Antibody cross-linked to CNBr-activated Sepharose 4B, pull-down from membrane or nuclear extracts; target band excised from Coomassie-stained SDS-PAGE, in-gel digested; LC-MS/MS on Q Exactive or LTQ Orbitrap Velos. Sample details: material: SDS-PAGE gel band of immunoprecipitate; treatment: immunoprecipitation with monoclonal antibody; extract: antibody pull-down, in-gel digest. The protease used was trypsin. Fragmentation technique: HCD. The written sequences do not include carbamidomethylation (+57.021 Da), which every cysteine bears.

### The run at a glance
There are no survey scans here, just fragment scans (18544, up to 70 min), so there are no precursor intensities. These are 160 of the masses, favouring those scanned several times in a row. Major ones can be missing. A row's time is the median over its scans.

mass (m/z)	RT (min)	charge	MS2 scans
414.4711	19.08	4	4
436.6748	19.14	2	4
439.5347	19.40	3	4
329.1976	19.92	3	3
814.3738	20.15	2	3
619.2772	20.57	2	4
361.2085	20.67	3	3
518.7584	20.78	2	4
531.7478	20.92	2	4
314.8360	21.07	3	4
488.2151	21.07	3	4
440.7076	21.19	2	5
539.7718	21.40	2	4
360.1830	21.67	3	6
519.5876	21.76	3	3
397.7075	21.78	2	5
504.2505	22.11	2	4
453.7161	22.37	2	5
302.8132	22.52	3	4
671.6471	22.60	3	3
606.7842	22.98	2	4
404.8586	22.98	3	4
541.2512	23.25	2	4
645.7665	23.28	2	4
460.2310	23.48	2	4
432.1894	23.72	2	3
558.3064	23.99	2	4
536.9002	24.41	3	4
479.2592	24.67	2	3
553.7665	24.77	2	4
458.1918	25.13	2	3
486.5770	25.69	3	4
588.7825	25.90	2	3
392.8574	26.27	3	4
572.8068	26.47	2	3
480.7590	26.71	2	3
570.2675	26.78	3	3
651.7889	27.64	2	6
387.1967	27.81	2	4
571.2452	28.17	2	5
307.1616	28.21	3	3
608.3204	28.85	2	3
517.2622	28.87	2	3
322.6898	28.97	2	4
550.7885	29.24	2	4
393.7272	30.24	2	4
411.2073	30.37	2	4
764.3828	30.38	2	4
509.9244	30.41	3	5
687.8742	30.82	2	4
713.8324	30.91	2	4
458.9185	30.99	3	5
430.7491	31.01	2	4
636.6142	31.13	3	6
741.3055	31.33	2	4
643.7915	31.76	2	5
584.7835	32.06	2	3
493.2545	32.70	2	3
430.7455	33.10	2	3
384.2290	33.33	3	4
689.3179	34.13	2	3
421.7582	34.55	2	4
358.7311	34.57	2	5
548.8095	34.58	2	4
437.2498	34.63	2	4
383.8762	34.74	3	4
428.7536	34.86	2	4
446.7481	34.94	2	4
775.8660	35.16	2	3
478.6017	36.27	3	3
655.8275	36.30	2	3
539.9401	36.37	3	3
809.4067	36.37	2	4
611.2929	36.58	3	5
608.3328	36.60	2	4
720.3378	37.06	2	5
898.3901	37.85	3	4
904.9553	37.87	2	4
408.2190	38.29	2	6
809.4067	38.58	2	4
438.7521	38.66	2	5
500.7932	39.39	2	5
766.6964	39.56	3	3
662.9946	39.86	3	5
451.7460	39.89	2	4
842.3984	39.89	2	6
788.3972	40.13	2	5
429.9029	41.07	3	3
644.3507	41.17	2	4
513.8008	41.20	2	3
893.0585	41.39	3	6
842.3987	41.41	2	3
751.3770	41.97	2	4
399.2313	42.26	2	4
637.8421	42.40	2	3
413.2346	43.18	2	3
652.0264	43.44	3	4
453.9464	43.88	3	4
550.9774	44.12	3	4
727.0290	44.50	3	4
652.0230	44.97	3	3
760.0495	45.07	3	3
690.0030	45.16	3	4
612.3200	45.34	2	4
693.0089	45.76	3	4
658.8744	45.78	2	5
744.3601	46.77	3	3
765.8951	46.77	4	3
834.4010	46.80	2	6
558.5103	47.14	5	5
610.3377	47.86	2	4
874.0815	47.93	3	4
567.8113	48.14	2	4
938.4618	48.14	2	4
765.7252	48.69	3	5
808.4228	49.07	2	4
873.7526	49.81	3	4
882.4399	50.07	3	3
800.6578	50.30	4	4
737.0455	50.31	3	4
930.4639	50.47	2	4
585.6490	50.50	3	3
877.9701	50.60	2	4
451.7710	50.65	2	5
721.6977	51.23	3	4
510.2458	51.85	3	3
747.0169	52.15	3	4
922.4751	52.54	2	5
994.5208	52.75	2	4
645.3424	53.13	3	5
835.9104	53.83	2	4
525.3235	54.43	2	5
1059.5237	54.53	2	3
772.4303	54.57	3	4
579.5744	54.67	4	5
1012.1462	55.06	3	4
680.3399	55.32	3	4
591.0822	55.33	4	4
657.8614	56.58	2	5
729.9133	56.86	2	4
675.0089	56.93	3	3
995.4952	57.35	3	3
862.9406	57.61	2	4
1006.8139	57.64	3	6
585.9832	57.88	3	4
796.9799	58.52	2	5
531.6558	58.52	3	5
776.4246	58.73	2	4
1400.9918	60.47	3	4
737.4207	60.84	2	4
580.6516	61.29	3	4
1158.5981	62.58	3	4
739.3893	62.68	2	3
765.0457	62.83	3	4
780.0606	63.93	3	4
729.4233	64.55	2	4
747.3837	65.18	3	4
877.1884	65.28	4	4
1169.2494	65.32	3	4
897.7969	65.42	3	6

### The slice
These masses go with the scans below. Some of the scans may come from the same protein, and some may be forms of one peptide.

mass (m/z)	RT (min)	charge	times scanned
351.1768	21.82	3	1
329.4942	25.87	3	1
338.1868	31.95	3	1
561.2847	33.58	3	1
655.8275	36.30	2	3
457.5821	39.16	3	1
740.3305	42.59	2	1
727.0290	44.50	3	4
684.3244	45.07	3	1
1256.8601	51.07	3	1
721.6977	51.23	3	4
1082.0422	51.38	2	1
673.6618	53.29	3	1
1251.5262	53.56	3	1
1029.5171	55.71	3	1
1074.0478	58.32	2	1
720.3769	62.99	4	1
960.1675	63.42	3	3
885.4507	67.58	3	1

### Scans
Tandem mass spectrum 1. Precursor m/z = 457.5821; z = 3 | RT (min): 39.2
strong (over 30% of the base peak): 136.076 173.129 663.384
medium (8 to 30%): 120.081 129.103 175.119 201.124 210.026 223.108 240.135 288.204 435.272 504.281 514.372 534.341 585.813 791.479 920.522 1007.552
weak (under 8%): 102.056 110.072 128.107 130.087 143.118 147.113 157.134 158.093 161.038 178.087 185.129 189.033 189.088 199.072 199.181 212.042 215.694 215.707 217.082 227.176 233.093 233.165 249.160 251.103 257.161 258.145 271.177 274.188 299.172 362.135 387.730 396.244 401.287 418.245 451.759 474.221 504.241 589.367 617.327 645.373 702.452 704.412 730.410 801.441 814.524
Fragment ions:
- 175.119: y1 +R
- 288.204: y2 +I
- 435.272: y3 +F
- 534.341: y4 +V
- 663.384: y5 +E
- 791.479: y6 +K
- 396.244: y6^2+
- 920.522: y7 +E
- 1007.552: y8 +S
- 504.281: y8^2+
- 585.813: y9^2+ +Y
- 201.124: b2 +SL
- 158.093: y1-NH3
- 271.177: y2-NH3
- 418.245: y3-NH3
- 645.373: y5-H2O
- 387.730: y6-NH3^2+
- 451.759: y7-H2O^2+
- 173.129: a2
- 189.088: internal SE-CO
- 199.072: internal SE-H2O
- 217.082: internal SE
- 223.108: internal YS-CO
- 233.093: internal YS-H2O
- 240.135: internal EK-H2O
- 251.103: internal YS
- 258.145: internal EK
- 474.221: internal SEKE
- 102.056: E immonium
- 120.081: F immonium
- 136.076: Y immonium
Best candidate: SLYSEKEVFIR (firm, 99%)
Source protein: Heat shock protein 75 kDa, mitochondrial (TRAP1, Q12931, Homo sapiens)

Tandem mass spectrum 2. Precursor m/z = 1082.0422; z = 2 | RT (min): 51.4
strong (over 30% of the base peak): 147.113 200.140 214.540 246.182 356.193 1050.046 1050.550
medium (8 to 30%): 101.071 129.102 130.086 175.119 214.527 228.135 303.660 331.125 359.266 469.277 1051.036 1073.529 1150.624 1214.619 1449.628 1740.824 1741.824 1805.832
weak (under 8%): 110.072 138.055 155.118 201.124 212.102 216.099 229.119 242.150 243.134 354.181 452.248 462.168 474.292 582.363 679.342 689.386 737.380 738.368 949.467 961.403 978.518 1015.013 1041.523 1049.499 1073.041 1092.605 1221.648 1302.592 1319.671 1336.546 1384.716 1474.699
Fragment ions:
- 147.113: y1 +K
- 246.182: y2 +V
- 359.266: y3 +I
- 474.292: y4 +D
- 689.386: y6 +SQ
- 949.467: y8 +EM
- 1319.671: y11 +RVD
- 228.135: b2 +NL
- 356.193: b3 +Q
- 469.277: b4 +L
- 582.363: b5 +L
- 1214.619: b10
- 1474.699: b12 +EM
- 129.102: y1-H2O
- 130.086: y1-NH3
- 452.248: b4-NH3
- 1150.624: b10-CH4SO
- 1740.824: b15-CH4SO
- 200.140: a2
- 1050.046: precursor-CH4SO^2+
- 1073.041: precursor-H2O^2+
- 1073.529: precursor-NH3^2+
- 331.125: internal SQD
- 462.168: internal MSQD
- 101.071: Q immonium
- 1050.550: precursor-CH4SO^2+ isotope
- 1741.824: b15-CH4SO isotope
Best candidate: NLQLLM(+15.99)DRVDEMSQDIVK (firm, 99%)
Source protein: Eukaryotic translation initiation factor 3 subunit H (EIF3H, O15372, Homo sapiens)

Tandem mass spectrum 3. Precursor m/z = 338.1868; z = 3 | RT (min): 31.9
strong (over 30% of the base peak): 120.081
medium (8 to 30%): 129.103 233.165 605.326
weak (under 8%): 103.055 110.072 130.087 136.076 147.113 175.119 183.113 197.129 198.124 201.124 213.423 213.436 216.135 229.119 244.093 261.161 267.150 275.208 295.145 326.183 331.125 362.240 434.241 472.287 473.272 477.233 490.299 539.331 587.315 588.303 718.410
Fragment ions:
- 147.113: y1 +K
- 275.208: y2 +K
- 362.240: y3 +S
- 490.299: y4 +Q
- 605.326: y5 +D
- 718.410: y6 +I
- 295.145: b2 +FF
- 129.103: y1-H2O
- 130.087: y1-NH3
- 472.287: y4-H2O
- 473.272: y4-NH3
- 587.315: y5-H2O
- 588.303: y5-NH3
- 267.150: a2
- 198.124: internal SK-H2O
- 201.124: internal ID-CO
- 216.135: internal SK
- 229.119: internal ID
- 233.165: internal FI-CO
- 244.093: internal DQ
- 261.161: internal FI
- 331.125: internal DQS
- 120.081: F immonium
Best candidate: FFIDQSKK (firm, 99%)
Source protein: Heat shock protein 75 kDa, mitochondrial (TRAP1, Q12931, Homo sapiens)

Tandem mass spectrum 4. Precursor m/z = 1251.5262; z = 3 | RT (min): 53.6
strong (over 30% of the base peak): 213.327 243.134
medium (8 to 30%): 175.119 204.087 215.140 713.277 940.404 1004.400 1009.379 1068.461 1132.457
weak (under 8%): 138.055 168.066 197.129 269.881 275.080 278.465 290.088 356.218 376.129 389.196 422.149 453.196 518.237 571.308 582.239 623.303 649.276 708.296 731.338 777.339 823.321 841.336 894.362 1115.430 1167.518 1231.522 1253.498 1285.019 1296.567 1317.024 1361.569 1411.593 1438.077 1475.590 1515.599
Fragment ions:
- 175.119: y1 +R
- 453.196: y3 +MM(+15.99)
- 582.239: y4 +E
- 713.277: y5 +M
- 841.336: y6 +Q
- 1004.400: y7 +Y
- 1132.457: y8 +Q
- 1231.522: y9 +V
- 1475.590: y11 +DE
- 1438.077: y23^2+
- 243.134: b2 +LE
- 356.218: b3 +I
- 571.308: b5 +TN
- 731.338: b6 +C
- 389.196: y3-CH4SO
- 518.237: y4-CH4SO
- 649.276: y5-CH4SO
- 777.339: y6-CH4SO
- 823.321: y6-H2O
- 940.404: y7-CH4SO
- 1068.461: y8-CH4SO
- 1115.430: y8-NH3
- 1296.567: y10-CH4SO
- 1411.593: y11-CH4SO
- 215.140: a2
- 275.080: internal NC
- 376.129: internal TNC
- 422.149: internal NCF
- 708.296: internal PQHTED
Best candidate: LEITNCFPFPQHTEDDADFDEVQYQMEMM(+15.99)R (tentative, 50%) / LEITNCFPFPQHTEDDADFDEVQYQMEM(+15.99)MR (tentative, 40%)
Positional isomers that this scan does not fully resolve.
Source protein: Eukaryotic translation initiation factor 3 subunit H (EIF3H, O15372, Homo sapiens) (or a close relative)

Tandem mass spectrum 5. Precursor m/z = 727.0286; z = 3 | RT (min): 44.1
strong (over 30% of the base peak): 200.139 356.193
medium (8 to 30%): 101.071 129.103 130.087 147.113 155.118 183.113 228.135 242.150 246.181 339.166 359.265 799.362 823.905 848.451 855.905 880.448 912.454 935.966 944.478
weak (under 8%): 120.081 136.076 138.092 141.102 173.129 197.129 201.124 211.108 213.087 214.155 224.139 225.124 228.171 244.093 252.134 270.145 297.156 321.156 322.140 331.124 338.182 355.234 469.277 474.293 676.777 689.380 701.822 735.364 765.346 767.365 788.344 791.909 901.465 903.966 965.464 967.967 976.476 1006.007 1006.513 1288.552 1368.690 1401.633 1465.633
Relative to scan 2, the neutral mass is about 15.99 Da heavier. Recurring here: that scan's b2, b3, b4, y1, y2, y3, y4 and y6. Shifted by that mass: that scan's y8 to 965.464.
Fragment ions:
- 147.113: y1 +K
- 246.181: y2 +V
- 359.265: y3 +I
- 474.293: y4 +D
- 689.380: y6 +SQ
- 965.464: y8 +EM(+15.99)
- 799.362: y13^2+
- 855.905: y14^2+ +L
- 912.454: y15^2+ +L
- 976.476: y16^2+ +Q
- 228.135: b2 +NL
- 356.193: b3 +Q
- 469.277: b4 +L
- 129.103: y1-H2O
- 130.087: y1-NH3
- 228.171: y2-H2O
- 901.465: y8-CH4SO
- 767.365: y13-CH4SO^2+
- 823.905: y14-CH4SO^2+
- 880.448: y15-CH4SO^2+
- 944.478: y16-CH4SO^2+
- 967.967: y16-NH3^2+
- 211.108: b2-NH3
- 338.182: b3-H2O
- 339.166: b3-NH3
- 200.139: a2
- 214.155: internal LQ-CO
- 242.150: internal LQ
- 244.093: internal QD
- 331.124: internal SQD
- 355.234: internal LQL
- 101.071: Q immonium
Best candidate: NLQLLM(+15.99)DRVDEM(+15.99)SQDIVK (firm, 99%)
Source protein: Eukaryotic translation initiation factor 3 subunit H (EIF3H, O15372, Homo sapiens)

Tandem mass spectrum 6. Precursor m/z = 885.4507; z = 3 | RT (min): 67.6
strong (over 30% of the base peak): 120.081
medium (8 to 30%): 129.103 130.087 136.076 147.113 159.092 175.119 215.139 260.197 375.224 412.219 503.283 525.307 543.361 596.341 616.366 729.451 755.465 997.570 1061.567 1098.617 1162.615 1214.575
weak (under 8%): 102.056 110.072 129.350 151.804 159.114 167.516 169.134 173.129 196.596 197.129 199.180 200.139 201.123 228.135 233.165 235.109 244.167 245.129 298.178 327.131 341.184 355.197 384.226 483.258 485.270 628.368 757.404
Fragment ions:
- 147.113: y1 +K
- 260.197: y2 +L
- 375.224: y3 +D
- 503.283: y4 +Q
- 616.366: y5 +L
- 729.451: y6 +L
- 1061.567: y9 +GQM(+15.99)
- 1162.615: y10 +T
- 412.219: b5
- 525.307: b6 +I
- 596.341: b7 +A
- 129.103: y1-H2O
- 130.087: y1-NH3
- 485.270: y4-H2O
- 997.570: y9-CH4SO
- 1098.617: y10-CH4SO
- 1214.575: b13-H2O
- 228.135: a3
- 384.226: a5
- 197.129: internal LT-H2O
- 215.139: internal LT
- 235.109: internal SF
- 355.197: internal PTGV
- 120.081: F immonium
Best candidate: GPTGVIATTMTDSFLTGQM(+15.99)LLQDLK (good, 90%)
Source protein: NADPH:adrenodoxin oxidoreductase, mitochondrial (FDXR, P22570, Homo sapiens)

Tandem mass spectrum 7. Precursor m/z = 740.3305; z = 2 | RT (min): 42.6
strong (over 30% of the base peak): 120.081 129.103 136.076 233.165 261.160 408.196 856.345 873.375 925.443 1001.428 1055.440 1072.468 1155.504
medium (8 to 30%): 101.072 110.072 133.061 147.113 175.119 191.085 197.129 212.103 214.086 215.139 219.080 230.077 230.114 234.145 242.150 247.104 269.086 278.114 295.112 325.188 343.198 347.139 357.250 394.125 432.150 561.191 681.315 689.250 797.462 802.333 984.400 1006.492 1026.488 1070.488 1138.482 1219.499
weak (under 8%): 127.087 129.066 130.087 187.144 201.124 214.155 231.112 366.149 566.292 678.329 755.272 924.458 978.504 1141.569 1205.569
Fragment ions:
- 133.061: y1 +N
- 247.104: y2 +N
- 561.191: y4 +E(+21.98)Y
- 689.250: y5 +Q
- 802.333: y6 +L
- 873.375: y7 +A
- 1001.428: y8 +Q
- 1072.468: y9 +A
- 1219.499: y10 +M(+15.99)
- 261.160: b2 +LF
- 408.196: b3 +M(+15.99)
- 678.329: b6 +AQA
- 1070.488: b9 +LQE(+21.98)
- 230.077: y2-NH3
- 856.345: y7-NH3
- 984.400: y8-NH3
- 1055.440: y9-NH3
- 1155.504: y10-CH4SO
- 1006.492: b9-CH4SO
- 233.165: a2
- 191.085: internal M(+15.99)A-CO
- 214.155: internal LQ-CO
- 219.080: internal M(+15.99)A
- 242.150: internal LQ
- 278.114: internal YN
- 295.112: internal FM(+15.99)
- 347.139: internal M(+15.99)AQ
- 366.149: internal FM(+15.99)A
- 101.072: Q immonium
- 120.081: F immonium
- 136.076: Y immonium
Best candidate: LFM(+15.99)AQALQEYNN plus a sodium ion in place of a proton (+21.982 Da), site not determined (good, 90%)
Source protein: Eukaryotic translation initiation factor 3 subunit H (EIF3H, O15372, Homo sapiens)

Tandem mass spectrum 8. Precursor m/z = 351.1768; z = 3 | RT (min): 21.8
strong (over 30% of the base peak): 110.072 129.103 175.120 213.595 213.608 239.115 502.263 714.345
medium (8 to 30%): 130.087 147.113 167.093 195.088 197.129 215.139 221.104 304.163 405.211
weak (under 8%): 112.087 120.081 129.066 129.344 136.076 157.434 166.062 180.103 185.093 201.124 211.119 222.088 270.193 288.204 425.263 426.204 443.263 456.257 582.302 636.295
Fragment ions:
- 175.120: y1 +R
- 304.163: y2 +E
- 405.211: y3 +T
- 502.263: y4 +P
- 714.345: y6 +PD
- 426.204: y7^2+ +H
- 201.124: b2 +VT
- 110.072: H immonium
- 112.087: R-NH3 immonium
Best candidate: VTHPDPTER (firm, 99%)
Source protein: Transmembrane protein 79 (TMEM79, Q9BSE2, Homo sapiens)

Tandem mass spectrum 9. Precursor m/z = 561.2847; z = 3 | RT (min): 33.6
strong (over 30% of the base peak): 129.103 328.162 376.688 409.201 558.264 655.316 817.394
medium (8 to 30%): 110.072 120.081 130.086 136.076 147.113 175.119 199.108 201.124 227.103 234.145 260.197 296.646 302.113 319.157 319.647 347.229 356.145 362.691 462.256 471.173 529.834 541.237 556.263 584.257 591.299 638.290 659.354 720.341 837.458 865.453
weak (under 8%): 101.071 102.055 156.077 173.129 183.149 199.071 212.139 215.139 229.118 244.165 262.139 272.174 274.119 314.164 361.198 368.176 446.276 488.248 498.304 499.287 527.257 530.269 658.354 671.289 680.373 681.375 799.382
Fragment ions:
- 147.113: y1 +K
- 234.145: y2 +S
- 347.229: y3 +L
- 462.256: y4 +D
- 591.299: y5 +E
- 720.341: y6 +E
- 817.394: y7 +P
- 409.201: y7^2+
- 558.264: b5
- 655.316: b6 +P
- 328.162: b6^2+
- 376.688: b7^2+ +P
- 865.453: b8 +L
- 129.103: y1-H2O
- 130.086: y1-NH3
- 799.382: y7-H2O
- 199.071: b2-NH3
- 541.237: b5-NH3
- 638.290: b6-NH3
- 319.157: b6-H2O^2+
- 319.647: b6-NH3^2+
- 368.176: b7-NH3^2+
- 101.071: a1
- 530.269: a5
- 837.458: a8
- 173.129: internal LS-CO
- 199.108: internal EP-CO
- 201.124: internal LS
- 227.103: internal EP
- 229.118: internal DL
- 356.145: internal PEE
- 471.173: internal PEED
- 584.257: internal PEEDL
- 671.289: internal PEEDLS
- 102.055: E immonium
Best candidate: QSRGEPPLPEEDLSK (good, 90%) / QSRGEPPLPEEDISK (speculative, 10%)
The I/L forms fit the peaks equally well.
Source protein: Eukaryotic translation initiation factor 3 subunit H (EIF3H, O15372, Homo sapiens) (or a close relative)

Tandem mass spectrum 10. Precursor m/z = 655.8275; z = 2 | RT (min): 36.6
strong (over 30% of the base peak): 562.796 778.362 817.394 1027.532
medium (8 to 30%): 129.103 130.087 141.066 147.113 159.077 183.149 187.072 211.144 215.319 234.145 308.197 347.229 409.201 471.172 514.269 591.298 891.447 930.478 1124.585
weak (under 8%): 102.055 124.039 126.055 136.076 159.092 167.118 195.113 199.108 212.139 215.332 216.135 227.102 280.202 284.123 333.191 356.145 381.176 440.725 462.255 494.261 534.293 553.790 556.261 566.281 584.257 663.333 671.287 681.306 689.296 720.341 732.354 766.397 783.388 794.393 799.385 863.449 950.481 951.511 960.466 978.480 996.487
Against scan 9, this peptide measures about 371.19 Da lighter. Shared peaks include scan 9's y1, y2, y3, y4, y5, y6, y7 and y7^2+. Shifted by that mass: that scan's b5 to 187.072 (b2 here), b6 to 284.123 (b3 here), b8 to 494.261 (b5 here).
Fragment ions:
- 147.113: y1 +K
- 234.145: y2 +S
- 347.229: y3 +L
- 462.255: y4 +D
- 591.298: y5 +E
- 720.341: y6 +E
- 817.394: y7 +P
- 409.201: y7^2+
- 930.478: y8 +L
- 1027.532: y9 +P
- 514.269: y9^2+
- 1124.585: y10 +P
- 562.796: y10^2+
- 187.072: b2 +GE
- 284.123: b3 +P
- 381.176: b4 +P
- 494.261: b5 +L
- 129.103: y1-H2O
- 130.087: y1-NH3
- 216.135: y2-H2O
- 799.385: y7-H2O
- 553.790: y10-H2O^2+
- 159.077: a2
- 167.118: internal PP-CO
- 183.149: internal PL-CO
- 195.113: internal PP
- 199.108: internal EP-CO
- 211.144: internal PL
- 227.102: internal EP
- 308.197: internal PPL
- 356.145: internal PEE
- 471.172: internal PEED
- 534.293: internal PPLPE
- 566.281: internal PLPEE
- 584.257: internal PEEDL
- 663.333: internal PPLPEE
- 671.287: internal PEEDLS
- 681.306: internal PLPEED
- 102.055: E immonium
Best candidate: GEPPLPEEDLSK (good, 90%) / GEPPLPEEDISK (speculative, 10%)
The I/L forms fit the peaks equally well.
Source protein: Eukaryotic translation initiation factor 3 subunit H (EIF3H, O15372, Homo sapiens) (or a close relative)

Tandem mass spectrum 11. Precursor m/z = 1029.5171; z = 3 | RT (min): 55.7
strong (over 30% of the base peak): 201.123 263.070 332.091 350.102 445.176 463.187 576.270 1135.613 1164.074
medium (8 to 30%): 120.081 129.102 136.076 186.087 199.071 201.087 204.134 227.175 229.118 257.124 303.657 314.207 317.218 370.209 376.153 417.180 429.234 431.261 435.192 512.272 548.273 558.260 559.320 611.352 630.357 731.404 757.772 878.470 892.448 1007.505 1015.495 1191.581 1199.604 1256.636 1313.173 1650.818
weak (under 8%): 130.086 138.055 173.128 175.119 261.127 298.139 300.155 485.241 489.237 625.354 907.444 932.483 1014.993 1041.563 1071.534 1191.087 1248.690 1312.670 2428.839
Fragment ions:
- 204.134: y2 +GK
- 317.218: y3 +L
- 431.261: y4 +N
- 559.320: y5 +Q
- 630.357: y6 +A
- 731.404: y7 +T
- 878.470: y8 +F
- 1135.613: y10 +KE
- 1248.690: y11 +I
- 1650.818: y14 +CQN
- 907.444: y15^2+ +Y
- 1014.993: y17^2+ +NT
- 1071.534: y18^2+ +I
- 1164.074: y20^2+ +GQ
- 1199.604: y21^2+ +A
- 1312.670: y23^2+ +LI
- 263.070: b2 +M(+15.99)D
- 350.102: b3 +S
- 463.187: b4 +L
- 576.270: b5 +L
- 129.102: y1-H2O
- 130.086: y1-NH3
- 1191.087: y21-NH3^2+
- 199.071: b2-CH4SO
- 332.091: b3-H2O
- 445.176: b4-H2O
- 512.272: b5-CH4SO
- 558.260: b5-H2O
- 625.354: b6-CH4SO
- 435.192: a4
- 548.273: a5
- 173.128: internal SL-CO
- 186.087: internal GQ
- 201.123: internal SL
- 227.175: internal LL
- 257.124: internal AGQ
- 314.207: internal SLL
- 370.209: internal IAGQ
- 429.234: internal DSLL
- 120.081: F immonium
- 136.076: Y immonium
- 1015.495: y17^2+ isotope
- 1313.173: y23^2+ isotope
Best candidate: M(+15.99)DSLLIAGQINTYCQNIKEFTAQNLGK (firm, 99%)
Source protein: Eukaryotic translation initiation factor 3 subunit H (EIF3H, O15372, Homo sapiens)

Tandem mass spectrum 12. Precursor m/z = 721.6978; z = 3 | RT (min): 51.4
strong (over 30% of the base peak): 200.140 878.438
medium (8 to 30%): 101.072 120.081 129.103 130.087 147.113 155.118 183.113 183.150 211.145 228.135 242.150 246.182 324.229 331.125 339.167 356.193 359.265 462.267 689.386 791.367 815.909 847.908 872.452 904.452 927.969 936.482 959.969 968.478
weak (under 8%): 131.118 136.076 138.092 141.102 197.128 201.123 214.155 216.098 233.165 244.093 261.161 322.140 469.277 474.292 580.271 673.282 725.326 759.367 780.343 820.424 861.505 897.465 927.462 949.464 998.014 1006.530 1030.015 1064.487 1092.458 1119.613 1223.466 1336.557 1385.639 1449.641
The same neutral mass as scan 2, in a different charge state and at about the same time. The peaks in common include scan 2's b3, b4, y1, y2, y3, y4, y6 and y8.
Fragment ions:
- 147.113: y1 +K
- 246.182: y2 +V
- 359.265: y3 +I
- 474.292: y4 +D
- 689.386: y6 +SQ
- 820.424: y7 +M
- 949.464: y8 +E
- 1064.487: y9 +D
- 791.367: y13^2+
- 847.908: y14^2+ +L
- 904.452: y15^2+ +L
- 968.478: y16^2+ +Q
- 228.135: b2 +NL
- 356.193: b3 +Q
- 469.277: b4 +L
- 129.103: y1-H2O
- 130.087: y1-NH3
- 759.367: y13-CH4SO^2+
- 815.909: y14-CH4SO^2+
- 872.452: y15-CH4SO^2+
- 936.482: y16-CH4SO^2+
- 959.969: y16-NH3^2+
- 339.167: b3-NH3
- 200.140: a2
- 214.155: internal LQ-CO
- 216.098: internal SQ
- 242.150: internal LQ
- 244.093: internal QD
- 331.125: internal SQD
- 101.072: Q immonium
Best candidate: NLQLLM(+15.99)DRVDEMSQDIVK (firm, 99%)
Source protein: Eukaryotic translation initiation factor 3 subunit H (EIF3H, O15372, Homo sapiens)

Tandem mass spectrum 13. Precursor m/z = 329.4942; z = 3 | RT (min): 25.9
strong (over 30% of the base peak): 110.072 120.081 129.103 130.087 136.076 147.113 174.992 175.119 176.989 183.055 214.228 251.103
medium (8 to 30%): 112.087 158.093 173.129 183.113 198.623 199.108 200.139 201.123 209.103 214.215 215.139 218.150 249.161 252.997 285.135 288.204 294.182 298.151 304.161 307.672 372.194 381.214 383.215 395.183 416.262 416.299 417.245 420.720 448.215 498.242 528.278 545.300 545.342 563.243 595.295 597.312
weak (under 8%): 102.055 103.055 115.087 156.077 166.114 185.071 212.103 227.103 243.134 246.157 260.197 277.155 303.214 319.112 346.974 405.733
Fragment ions:
- 175.119: y1 +R
- 246.157: y2 +A
- 383.215: y3 +H
- 498.242: y4 +D
- 595.295: y5 +P
- 298.151: y5^2+
- 158.093: y1-NH3
- 201.123: a2
- 110.072: H immonium
- 112.087: R-NH3 immonium
- 136.076: Y immonium
Best candidate: LDYPDHAR (firm, 99%)
Source protein: Transmembrane protein 79 (TMEM79, Q9BSE2, Homo sapiens)

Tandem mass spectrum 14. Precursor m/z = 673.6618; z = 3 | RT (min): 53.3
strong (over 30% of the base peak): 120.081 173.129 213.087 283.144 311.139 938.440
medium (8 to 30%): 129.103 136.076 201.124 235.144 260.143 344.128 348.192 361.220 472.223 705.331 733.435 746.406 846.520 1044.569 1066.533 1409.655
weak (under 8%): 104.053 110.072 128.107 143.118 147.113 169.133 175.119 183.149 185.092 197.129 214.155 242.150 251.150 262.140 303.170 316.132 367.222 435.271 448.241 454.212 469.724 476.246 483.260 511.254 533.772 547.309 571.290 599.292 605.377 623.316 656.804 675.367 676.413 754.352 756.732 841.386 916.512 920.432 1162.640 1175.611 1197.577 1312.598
Fragment ions:
- 175.119: y1 +R
- 361.220: y3 +VS
- 476.246: y4 +D
- 623.316: y5 +F
- 754.352: y6 +M
- 841.386: y7 +S
- 938.440: y8 +P
- 469.724: y8^2+
- 1066.533: y9 +K
- 533.772: y9^2+
- 1197.577: y10 +M
- 599.292: y10^2+
- 1312.598: y11 +D
- 656.804: y11^2+
- 1409.655: y12 +P
- 705.331: y12^2+
- 201.124: b2 +SI
- 348.192: b3 +F
- 511.254: b4 +Y
- 920.432: y8-H2O
- 173.129: a2
- 483.260: a4
- 169.133: internal VP-CO
- 185.092: internal PS
- 197.129: internal VP
- 213.087: internal PD
- 260.143: internal MK
- 283.144: internal FY-CO
- 311.139: internal FY
- 316.132: internal PSM
- 344.128: internal PDM
- 472.223: internal PDMK
- 104.053: M immonium
- 120.081: F immonium
- 136.076: Y immonium
Best candidate: SIFYVPDMKPSMFDVSR (firm, 99%)
Source protein: Heat shock protein 75 kDa, mitochondrial (TRAP1, Q12931, Homo sapiens)

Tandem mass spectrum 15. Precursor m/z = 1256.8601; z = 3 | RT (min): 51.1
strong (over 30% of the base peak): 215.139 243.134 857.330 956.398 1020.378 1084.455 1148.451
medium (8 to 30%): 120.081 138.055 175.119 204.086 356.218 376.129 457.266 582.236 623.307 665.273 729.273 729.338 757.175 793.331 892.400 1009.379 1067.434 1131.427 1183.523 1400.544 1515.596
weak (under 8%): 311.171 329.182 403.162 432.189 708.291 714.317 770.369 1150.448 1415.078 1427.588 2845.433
Fragment ions:
- 175.119: y1 +R
- 582.236: y4 +EMM(+15.99)
- 729.273: y5 +M(+15.99)
- 857.330: y6 +Q
- 1148.451: y8 +QY
- 243.134: b2 +LE
- 356.218: b3 +I
- 457.266: b4 +T
- 665.273: y5-CH4SO
- 793.331: y6-CH4SO
- 956.398: y7-CH4SO
- 1084.455: y8-CH4SO
- 1131.427: y8-NH3
- 1183.523: y9-CH4SO
- 1427.588: y11-CH4SO
- 714.317: b6-NH3
- 215.139: a2
- 311.171: internal ITN-H2O
- 329.182: internal ITN
- 376.129: internal TNC
- 708.291: internal PQHTED
- 120.081: F immonium
Best candidate: LEITNCFPFPQHTEDDADFDEVQYQM(+15.99)EMM(+15.99)R (tentative, 50%) / LEITNCFPFPQHTEDDADFDEVQYQM(+15.99)EM(+15.99)MR (speculative, 35%) / LEITNCFPFPQHTEDDADFDEVQYQMEM(+15.99)M(+15.99)R (speculative, 5%)
Positional isomers that this scan does not fully resolve.
Source protein: Eukaryotic translation initiation factor 3 subunit H (EIF3H, O15372, Homo sapiens) (or a close relative)

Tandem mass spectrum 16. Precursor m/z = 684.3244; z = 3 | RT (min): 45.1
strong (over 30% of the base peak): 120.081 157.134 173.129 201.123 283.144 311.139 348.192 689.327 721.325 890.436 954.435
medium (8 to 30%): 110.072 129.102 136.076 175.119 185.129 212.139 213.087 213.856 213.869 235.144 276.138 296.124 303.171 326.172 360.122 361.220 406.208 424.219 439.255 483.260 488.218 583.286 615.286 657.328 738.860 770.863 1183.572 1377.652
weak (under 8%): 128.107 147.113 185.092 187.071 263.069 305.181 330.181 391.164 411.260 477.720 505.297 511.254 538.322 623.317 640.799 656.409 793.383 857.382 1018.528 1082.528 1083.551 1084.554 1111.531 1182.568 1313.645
Against scan 14, this peptide measures about 31.99 Da heavier. Shared peaks include scan 14's b2, b3, b4, y1, y3 and y5. Shifted by that mass, divided by the ion's charge: scan 14's y10^2+ to 615.286, y12^2+ to 721.325.
Fragment ions:
- 175.119: y1 +R
- 361.220: y3 +VS
- 623.317: y5 +FD
- 857.382: y7 +SM(+15.99)
- 954.435: y8 +P
- 477.720: y8^2+
- 1082.528: y9 +K
- 615.286: y10^2+ +M(+15.99)
- 721.325: y12^2+ +PD
- 770.863: y13^2+ +V
- 201.123: b2 +SI
- 348.192: b3 +F
- 511.254: b4 +Y
- 793.383: y7-CH4SO
- 890.436: y8-CH4SO
- 1018.528: y9-CH4SO
- 583.286: y10-CH4SO^2+
- 1377.652: y12-CH4SO
- 689.327: y12-CH4SO^2+
- 738.860: y13-CH4SO^2+
- 330.181: b3-H2O
- 173.129: a2
- 483.260: a4
- 185.092: internal PS
- 213.087: internal PD
- 263.069: internal DM(+15.99)
- 276.138: internal M(+15.99)K
- 283.144: internal FY-CO
- 311.139: internal FY
- 360.122: internal PDM(+15.99)
- 391.164: internal DM(+15.99)K
- 488.218: internal PDM(+15.99)K
- 120.081: F immonium
- 136.076: Y immonium
Best candidate: SIFYVPDM(+15.99)KPSM(+15.99)FDVSR (firm, 99%)
Source protein: Heat shock protein 75 kDa, mitochondrial (TRAP1, Q12931, Homo sapiens)

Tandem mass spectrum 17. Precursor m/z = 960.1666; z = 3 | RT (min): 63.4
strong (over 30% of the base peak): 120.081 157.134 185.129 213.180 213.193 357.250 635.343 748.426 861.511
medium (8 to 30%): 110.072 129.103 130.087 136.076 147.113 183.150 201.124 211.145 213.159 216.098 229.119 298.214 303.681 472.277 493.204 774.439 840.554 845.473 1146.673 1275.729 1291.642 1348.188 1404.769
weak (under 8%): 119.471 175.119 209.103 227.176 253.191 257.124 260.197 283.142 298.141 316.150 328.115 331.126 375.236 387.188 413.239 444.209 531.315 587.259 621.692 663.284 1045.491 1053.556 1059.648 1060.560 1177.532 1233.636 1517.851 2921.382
Fragment ions:
- 147.113: y1 +K
- 260.197: y2 +I
- 357.250: y3 +P
- 472.277: y4 +D
- 635.343: y5 +Y
- 748.426: y6 +I
- 861.511: y7 +L
- 1059.648: y9 +VV
- 1146.673: y10 +S
- 1275.729: y11 +E
- 1404.769: y12 +E
- 1517.851: y13 +I
- 1233.636: y21^2+
- 185.129: b2 +AL
- 298.214: b3 +L
- 413.239: b4 +D
- 129.103: y1-H2O
- 130.087: y1-NH3
- 157.134: a2
- 183.150: internal PI-CO
- 201.124: internal LD-CO
- 209.103: internal HA
- 211.145: internal PI
- 213.159: internal VL
- 216.098: internal SQ
- 227.176: internal LL
- 229.119: internal LD
- 298.141: internal LDS-H2O
- 316.150: internal LDS
- 331.126: internal DSQ
- 444.209: internal LDSQ
- 110.072: H immonium
- 120.081: F immonium
- 136.076: Y immonium
Best candidate: ALLDSQFSYQHAIEESVVLIYDPIK (good, 90%) / ALLDSQFSYQHAIEESVVLIYDPLK (speculative, 10%)
The I/L forms fit the peaks equally well.
Source protein: Eukaryotic translation initiation factor 3 subunit H (EIF3H, O15372, Homo sapiens) (or a close relative)
Probable co-eluting peptide: ATQQPFDVSAFNASYSDSGLFGIYTISQATAAGDVIK, 4+, precursor 960.97. Ions: y5 531.315, y8 774.439, y9 845.473, b10 1045.491, y11 1060.560

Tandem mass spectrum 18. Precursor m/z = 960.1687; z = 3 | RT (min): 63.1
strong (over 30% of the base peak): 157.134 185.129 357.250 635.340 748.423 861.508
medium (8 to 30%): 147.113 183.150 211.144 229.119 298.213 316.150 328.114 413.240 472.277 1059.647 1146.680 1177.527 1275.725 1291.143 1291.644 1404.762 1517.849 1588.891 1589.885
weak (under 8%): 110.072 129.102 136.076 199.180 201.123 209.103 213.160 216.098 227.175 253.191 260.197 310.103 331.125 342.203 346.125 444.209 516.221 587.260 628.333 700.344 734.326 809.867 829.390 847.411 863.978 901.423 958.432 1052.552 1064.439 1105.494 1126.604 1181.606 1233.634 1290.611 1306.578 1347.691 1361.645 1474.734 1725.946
The same precursor as scan 17 and at about the same time. Recurring here: scan 17's y6, y7, y9, y10, y11, y12, y13 and y21^2+.
Fragment ions:
- 147.113: y1 +K
- 260.197: y2 +I
- 357.250: y3 +P
- 472.277: y4 +D
- 635.340: y5 +Y
- 748.423: y6 +I
- 861.508: y7 +L
- 1059.647: y9 +VV
- 1146.680: y10 +S
- 1275.725: y11 +E
- 1404.762: y12 +E
- 1517.849: y13 +I
- 1588.891: y14 +A
- 1725.946: y15 +H
- 1052.552: y18^2+ +SYQ
- 1233.634: y21^2+ +SQF
- 1291.143: y22^2+ +D
- 1347.691: y23^2+ +L
- 185.129: b2 +AL
- 298.213: b3 +L
- 413.240: b4 +D
- 628.333: b6 +SQ
- 1290.611: b11
- 1361.645: b12 +A
- 1474.734: b13 +I
- 129.102: y1-H2O
- 1181.606: y20-NH3^2+
- 901.423: b16-H2O^2+
- 157.134: a2
- 183.150: internal PI-CO
- 199.180: internal LL-CO
- 201.123: internal LD-CO
- 209.103: internal HA
- 211.144: internal PI
- 213.160: internal VL
- 216.098: internal SQ
- 227.175: internal LL
- 229.119: internal LD
- 316.150: internal LDS
- 328.114: internal EES-H2O
- 331.125: internal DSQ
- 342.203: internal LLD
- 346.125: internal EES
- 444.209: internal LDSQ
- 516.221: internal SYQH
- 110.072: H immonium
- 136.076: Y immonium
- 1291.644: y22^2+ isotope
- 1589.885: y14 isotope
Best candidate: ALLDSQFSYQHAIEESVVLIYDPIK (good, 90%) / ALLDSQFSYQHAIEESVVLIYDPLK (speculative, 10%)
The I/L forms fit the peaks equally well.
Source protein: Eukaryotic translation initiation factor 3 subunit H (EIF3H, O15372, Homo sapiens) (or a close relative)

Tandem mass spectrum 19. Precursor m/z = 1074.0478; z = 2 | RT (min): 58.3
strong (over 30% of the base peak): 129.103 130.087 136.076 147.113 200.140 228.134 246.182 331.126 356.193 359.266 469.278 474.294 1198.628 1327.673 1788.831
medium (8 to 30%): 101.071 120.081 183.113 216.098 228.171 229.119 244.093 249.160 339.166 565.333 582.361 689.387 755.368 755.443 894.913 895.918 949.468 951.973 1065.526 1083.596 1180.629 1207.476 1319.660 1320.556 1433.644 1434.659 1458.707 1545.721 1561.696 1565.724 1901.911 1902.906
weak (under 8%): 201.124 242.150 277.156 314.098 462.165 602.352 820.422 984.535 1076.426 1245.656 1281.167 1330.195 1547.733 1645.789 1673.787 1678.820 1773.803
Against scan 2, this peptide measures about 15.99 Da lighter. Recurring here: scan 2's b5, y1, y2, y3, y4, y6, y8 and y11. Shifted by that mass: scan 2's b10 to 1198.628, b12 to 1458.707.
Fragment ions:
- 147.113: y1 +K
- 246.182: y2 +V
- 359.266: y3 +I
- 474.294: y4 +D
- 602.352: y5 +Q
- 689.387: y6 +S
- 820.422: y7 +M
- 949.468: y8 +E
- 1319.660: y11 +RVD
- 1565.724: y13 +MD
- 1678.820: y14 +L
- 228.134: b2 +NL
- 356.193: b3 +Q
- 469.278: b4 +L
- 582.361: b5 +L
- 984.535: b8 +MDR
- 1083.596: b9 +V
- 1198.628: b10 +D
- 1327.673: b11 +E
- 1458.707: b12 +M
- 1673.787: b14 +SQ
- 1788.831: b15 +D
- 894.913: b15^2+
- 1901.911: b16 +I
- 129.103: y1-H2O
- 130.087: y1-NH3
- 228.171: y2-H2O
- 1547.733: y13-H2O
- 951.973: y16-NH3^2+
- 339.166: b3-NH3
- 565.333: b5-NH3
- 1180.629: b10-H2O
- 200.140: a2
- 1065.526: precursor-NH3^2+
- 201.124: internal DI-CO
- 216.098: internal SQ
- 229.119: internal DI
- 242.150: internal LQ
- 244.093: internal QD
- 331.126: internal SQD
- 462.165: internal MSQD
- 101.071: Q immonium
- 1902.906: b16 isotope
Best candidate: NLQLLMDRVDEMSQDIVK (firm, 99%)
Source protein: Eukaryotic translation initiation factor 3 subunit H (EIF3H, O15372, Homo sapiens)

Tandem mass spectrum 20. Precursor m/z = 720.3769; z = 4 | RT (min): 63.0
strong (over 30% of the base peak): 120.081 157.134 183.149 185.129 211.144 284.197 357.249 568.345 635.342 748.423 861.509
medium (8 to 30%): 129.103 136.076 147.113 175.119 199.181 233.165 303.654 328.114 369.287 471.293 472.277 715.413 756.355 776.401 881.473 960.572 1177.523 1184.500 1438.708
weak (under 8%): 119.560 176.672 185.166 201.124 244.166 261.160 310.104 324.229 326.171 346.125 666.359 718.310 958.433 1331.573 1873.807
Same neutral mass as scan 17, in a different charge state and at about the same time. Recurring here: that scan's b2, y1, y3, y4, y5, y6 and y7.
Fragment ions:
- 147.113: y1 +K
- 357.249: y3 +PI
- 472.277: y4 +D
- 635.342: y5 +Y
- 748.423: y6 +I
- 861.509: y7 +L
- 960.572: y8 +V
- 185.129: b2 +AL
- 129.103: y1-H2O
- 157.134: a2
- 183.149: internal PI-CO
- 211.144: internal PI
- 326.171: internal DPI
- 328.114: internal EES-H2O
- 346.125: internal EES
- 120.081: F immonium
- 136.076: Y immonium
Best candidate: ALLDSQFSYQHAIEESVVLIYDPIK (fair, 80%) / ALLDSQFSYQHAIEESVVLIYDPLK (speculative, 5%)
The I/L forms fit the peaks equally well.
Source protein: Eukaryotic translation initiation factor 3 subunit H (EIF3H, O15372, Homo sapiens) (or a close relative)

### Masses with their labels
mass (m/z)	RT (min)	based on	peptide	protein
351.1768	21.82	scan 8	VTHPDPTER	TMEM79
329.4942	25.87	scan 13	LDYPDHAR	TMEM79
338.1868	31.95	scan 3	FFIDQSKK	TRAP1
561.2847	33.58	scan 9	QSRGEPPLPEEDLSK	EIF3H (or a close relative)
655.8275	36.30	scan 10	GEPPLPEEDLSK	EIF3H (or a close relative)
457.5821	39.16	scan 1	SLYSEKEVFIR	TRAP1
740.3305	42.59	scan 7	LFM(+15.99)AQALQEYNN, carrying a sodium ion in place of a proton (+21.982 Da) at an undetermined site	EIF3H
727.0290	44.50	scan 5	NLQLLM(+15.99)DRVDEM(+15.99)SQDIVK	EIF3H
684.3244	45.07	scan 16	SIFYVPDM(+15.99)KPSM(+15.99)FDVSR	TRAP1
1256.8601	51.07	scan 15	LEITNCFPFPQHTEDDADFDEVQYQM(+15.99)EMM(+15.99)R (site uncertain)	EIF3H (or a close relative)
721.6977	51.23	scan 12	NLQLLM(+15.99)DRVDEMSQDIVK	EIF3H
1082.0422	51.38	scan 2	NLQLLM(+15.99)DRVDEMSQDIVK	EIF3H
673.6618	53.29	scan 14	SIFYVPDMKPSMFDVSR	TRAP1
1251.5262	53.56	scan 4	LEITNCFPFPQHTEDDADFDEVQYQMEMM(+15.99)R (site uncertain)	EIF3H (or a close relative)
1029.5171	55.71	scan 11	M(+15.99)DSLLIAGQINTYCQNIKEFTAQNLGK	EIF3H
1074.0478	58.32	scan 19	NLQLLMDRVDEMSQDIVK	EIF3H
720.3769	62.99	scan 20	ALLDSQFSYQHAIEESVVLIYDPIK (I or L uncertain)	EIF3H (or a close relative)
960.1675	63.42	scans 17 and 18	ALLDSQFSYQHAIEESVVLIYDPIK	EIF3H (or a close relative)
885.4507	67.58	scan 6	GPTGVIATTMTDSFLTGQM(+15.99)LLQDLK	FDXR

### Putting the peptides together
- Scans 1, 3, 14 and 16: 3 peptides of Heat shock protein 75 kDa, mitochondrial (TRAP1, Q12931, Homo sapiens). These scans cover residues 104-114, 341-357 and 425-432 of its 704 residues.
- Scans 2, 4, 5, 7, 9, 10, 11, 12, 15, 17, 18, 19 and 20: 7 peptides of Eukaryotic translation initiation factor 3 subunit H (EIF3H, O15372, Homo sapiens). These scans cover residues 76-105, 132-156, 242-259, 289-303 and 314-352 of its 352 residues. 4 of the peptides could also come from a close relative.
- Scans 8 and 13: 2 peptides of Transmembrane protein 79 (TMEM79, Q9BSE2, Homo sapiens). These scans cover residues 164-172 and 376-383 of its 394 residues.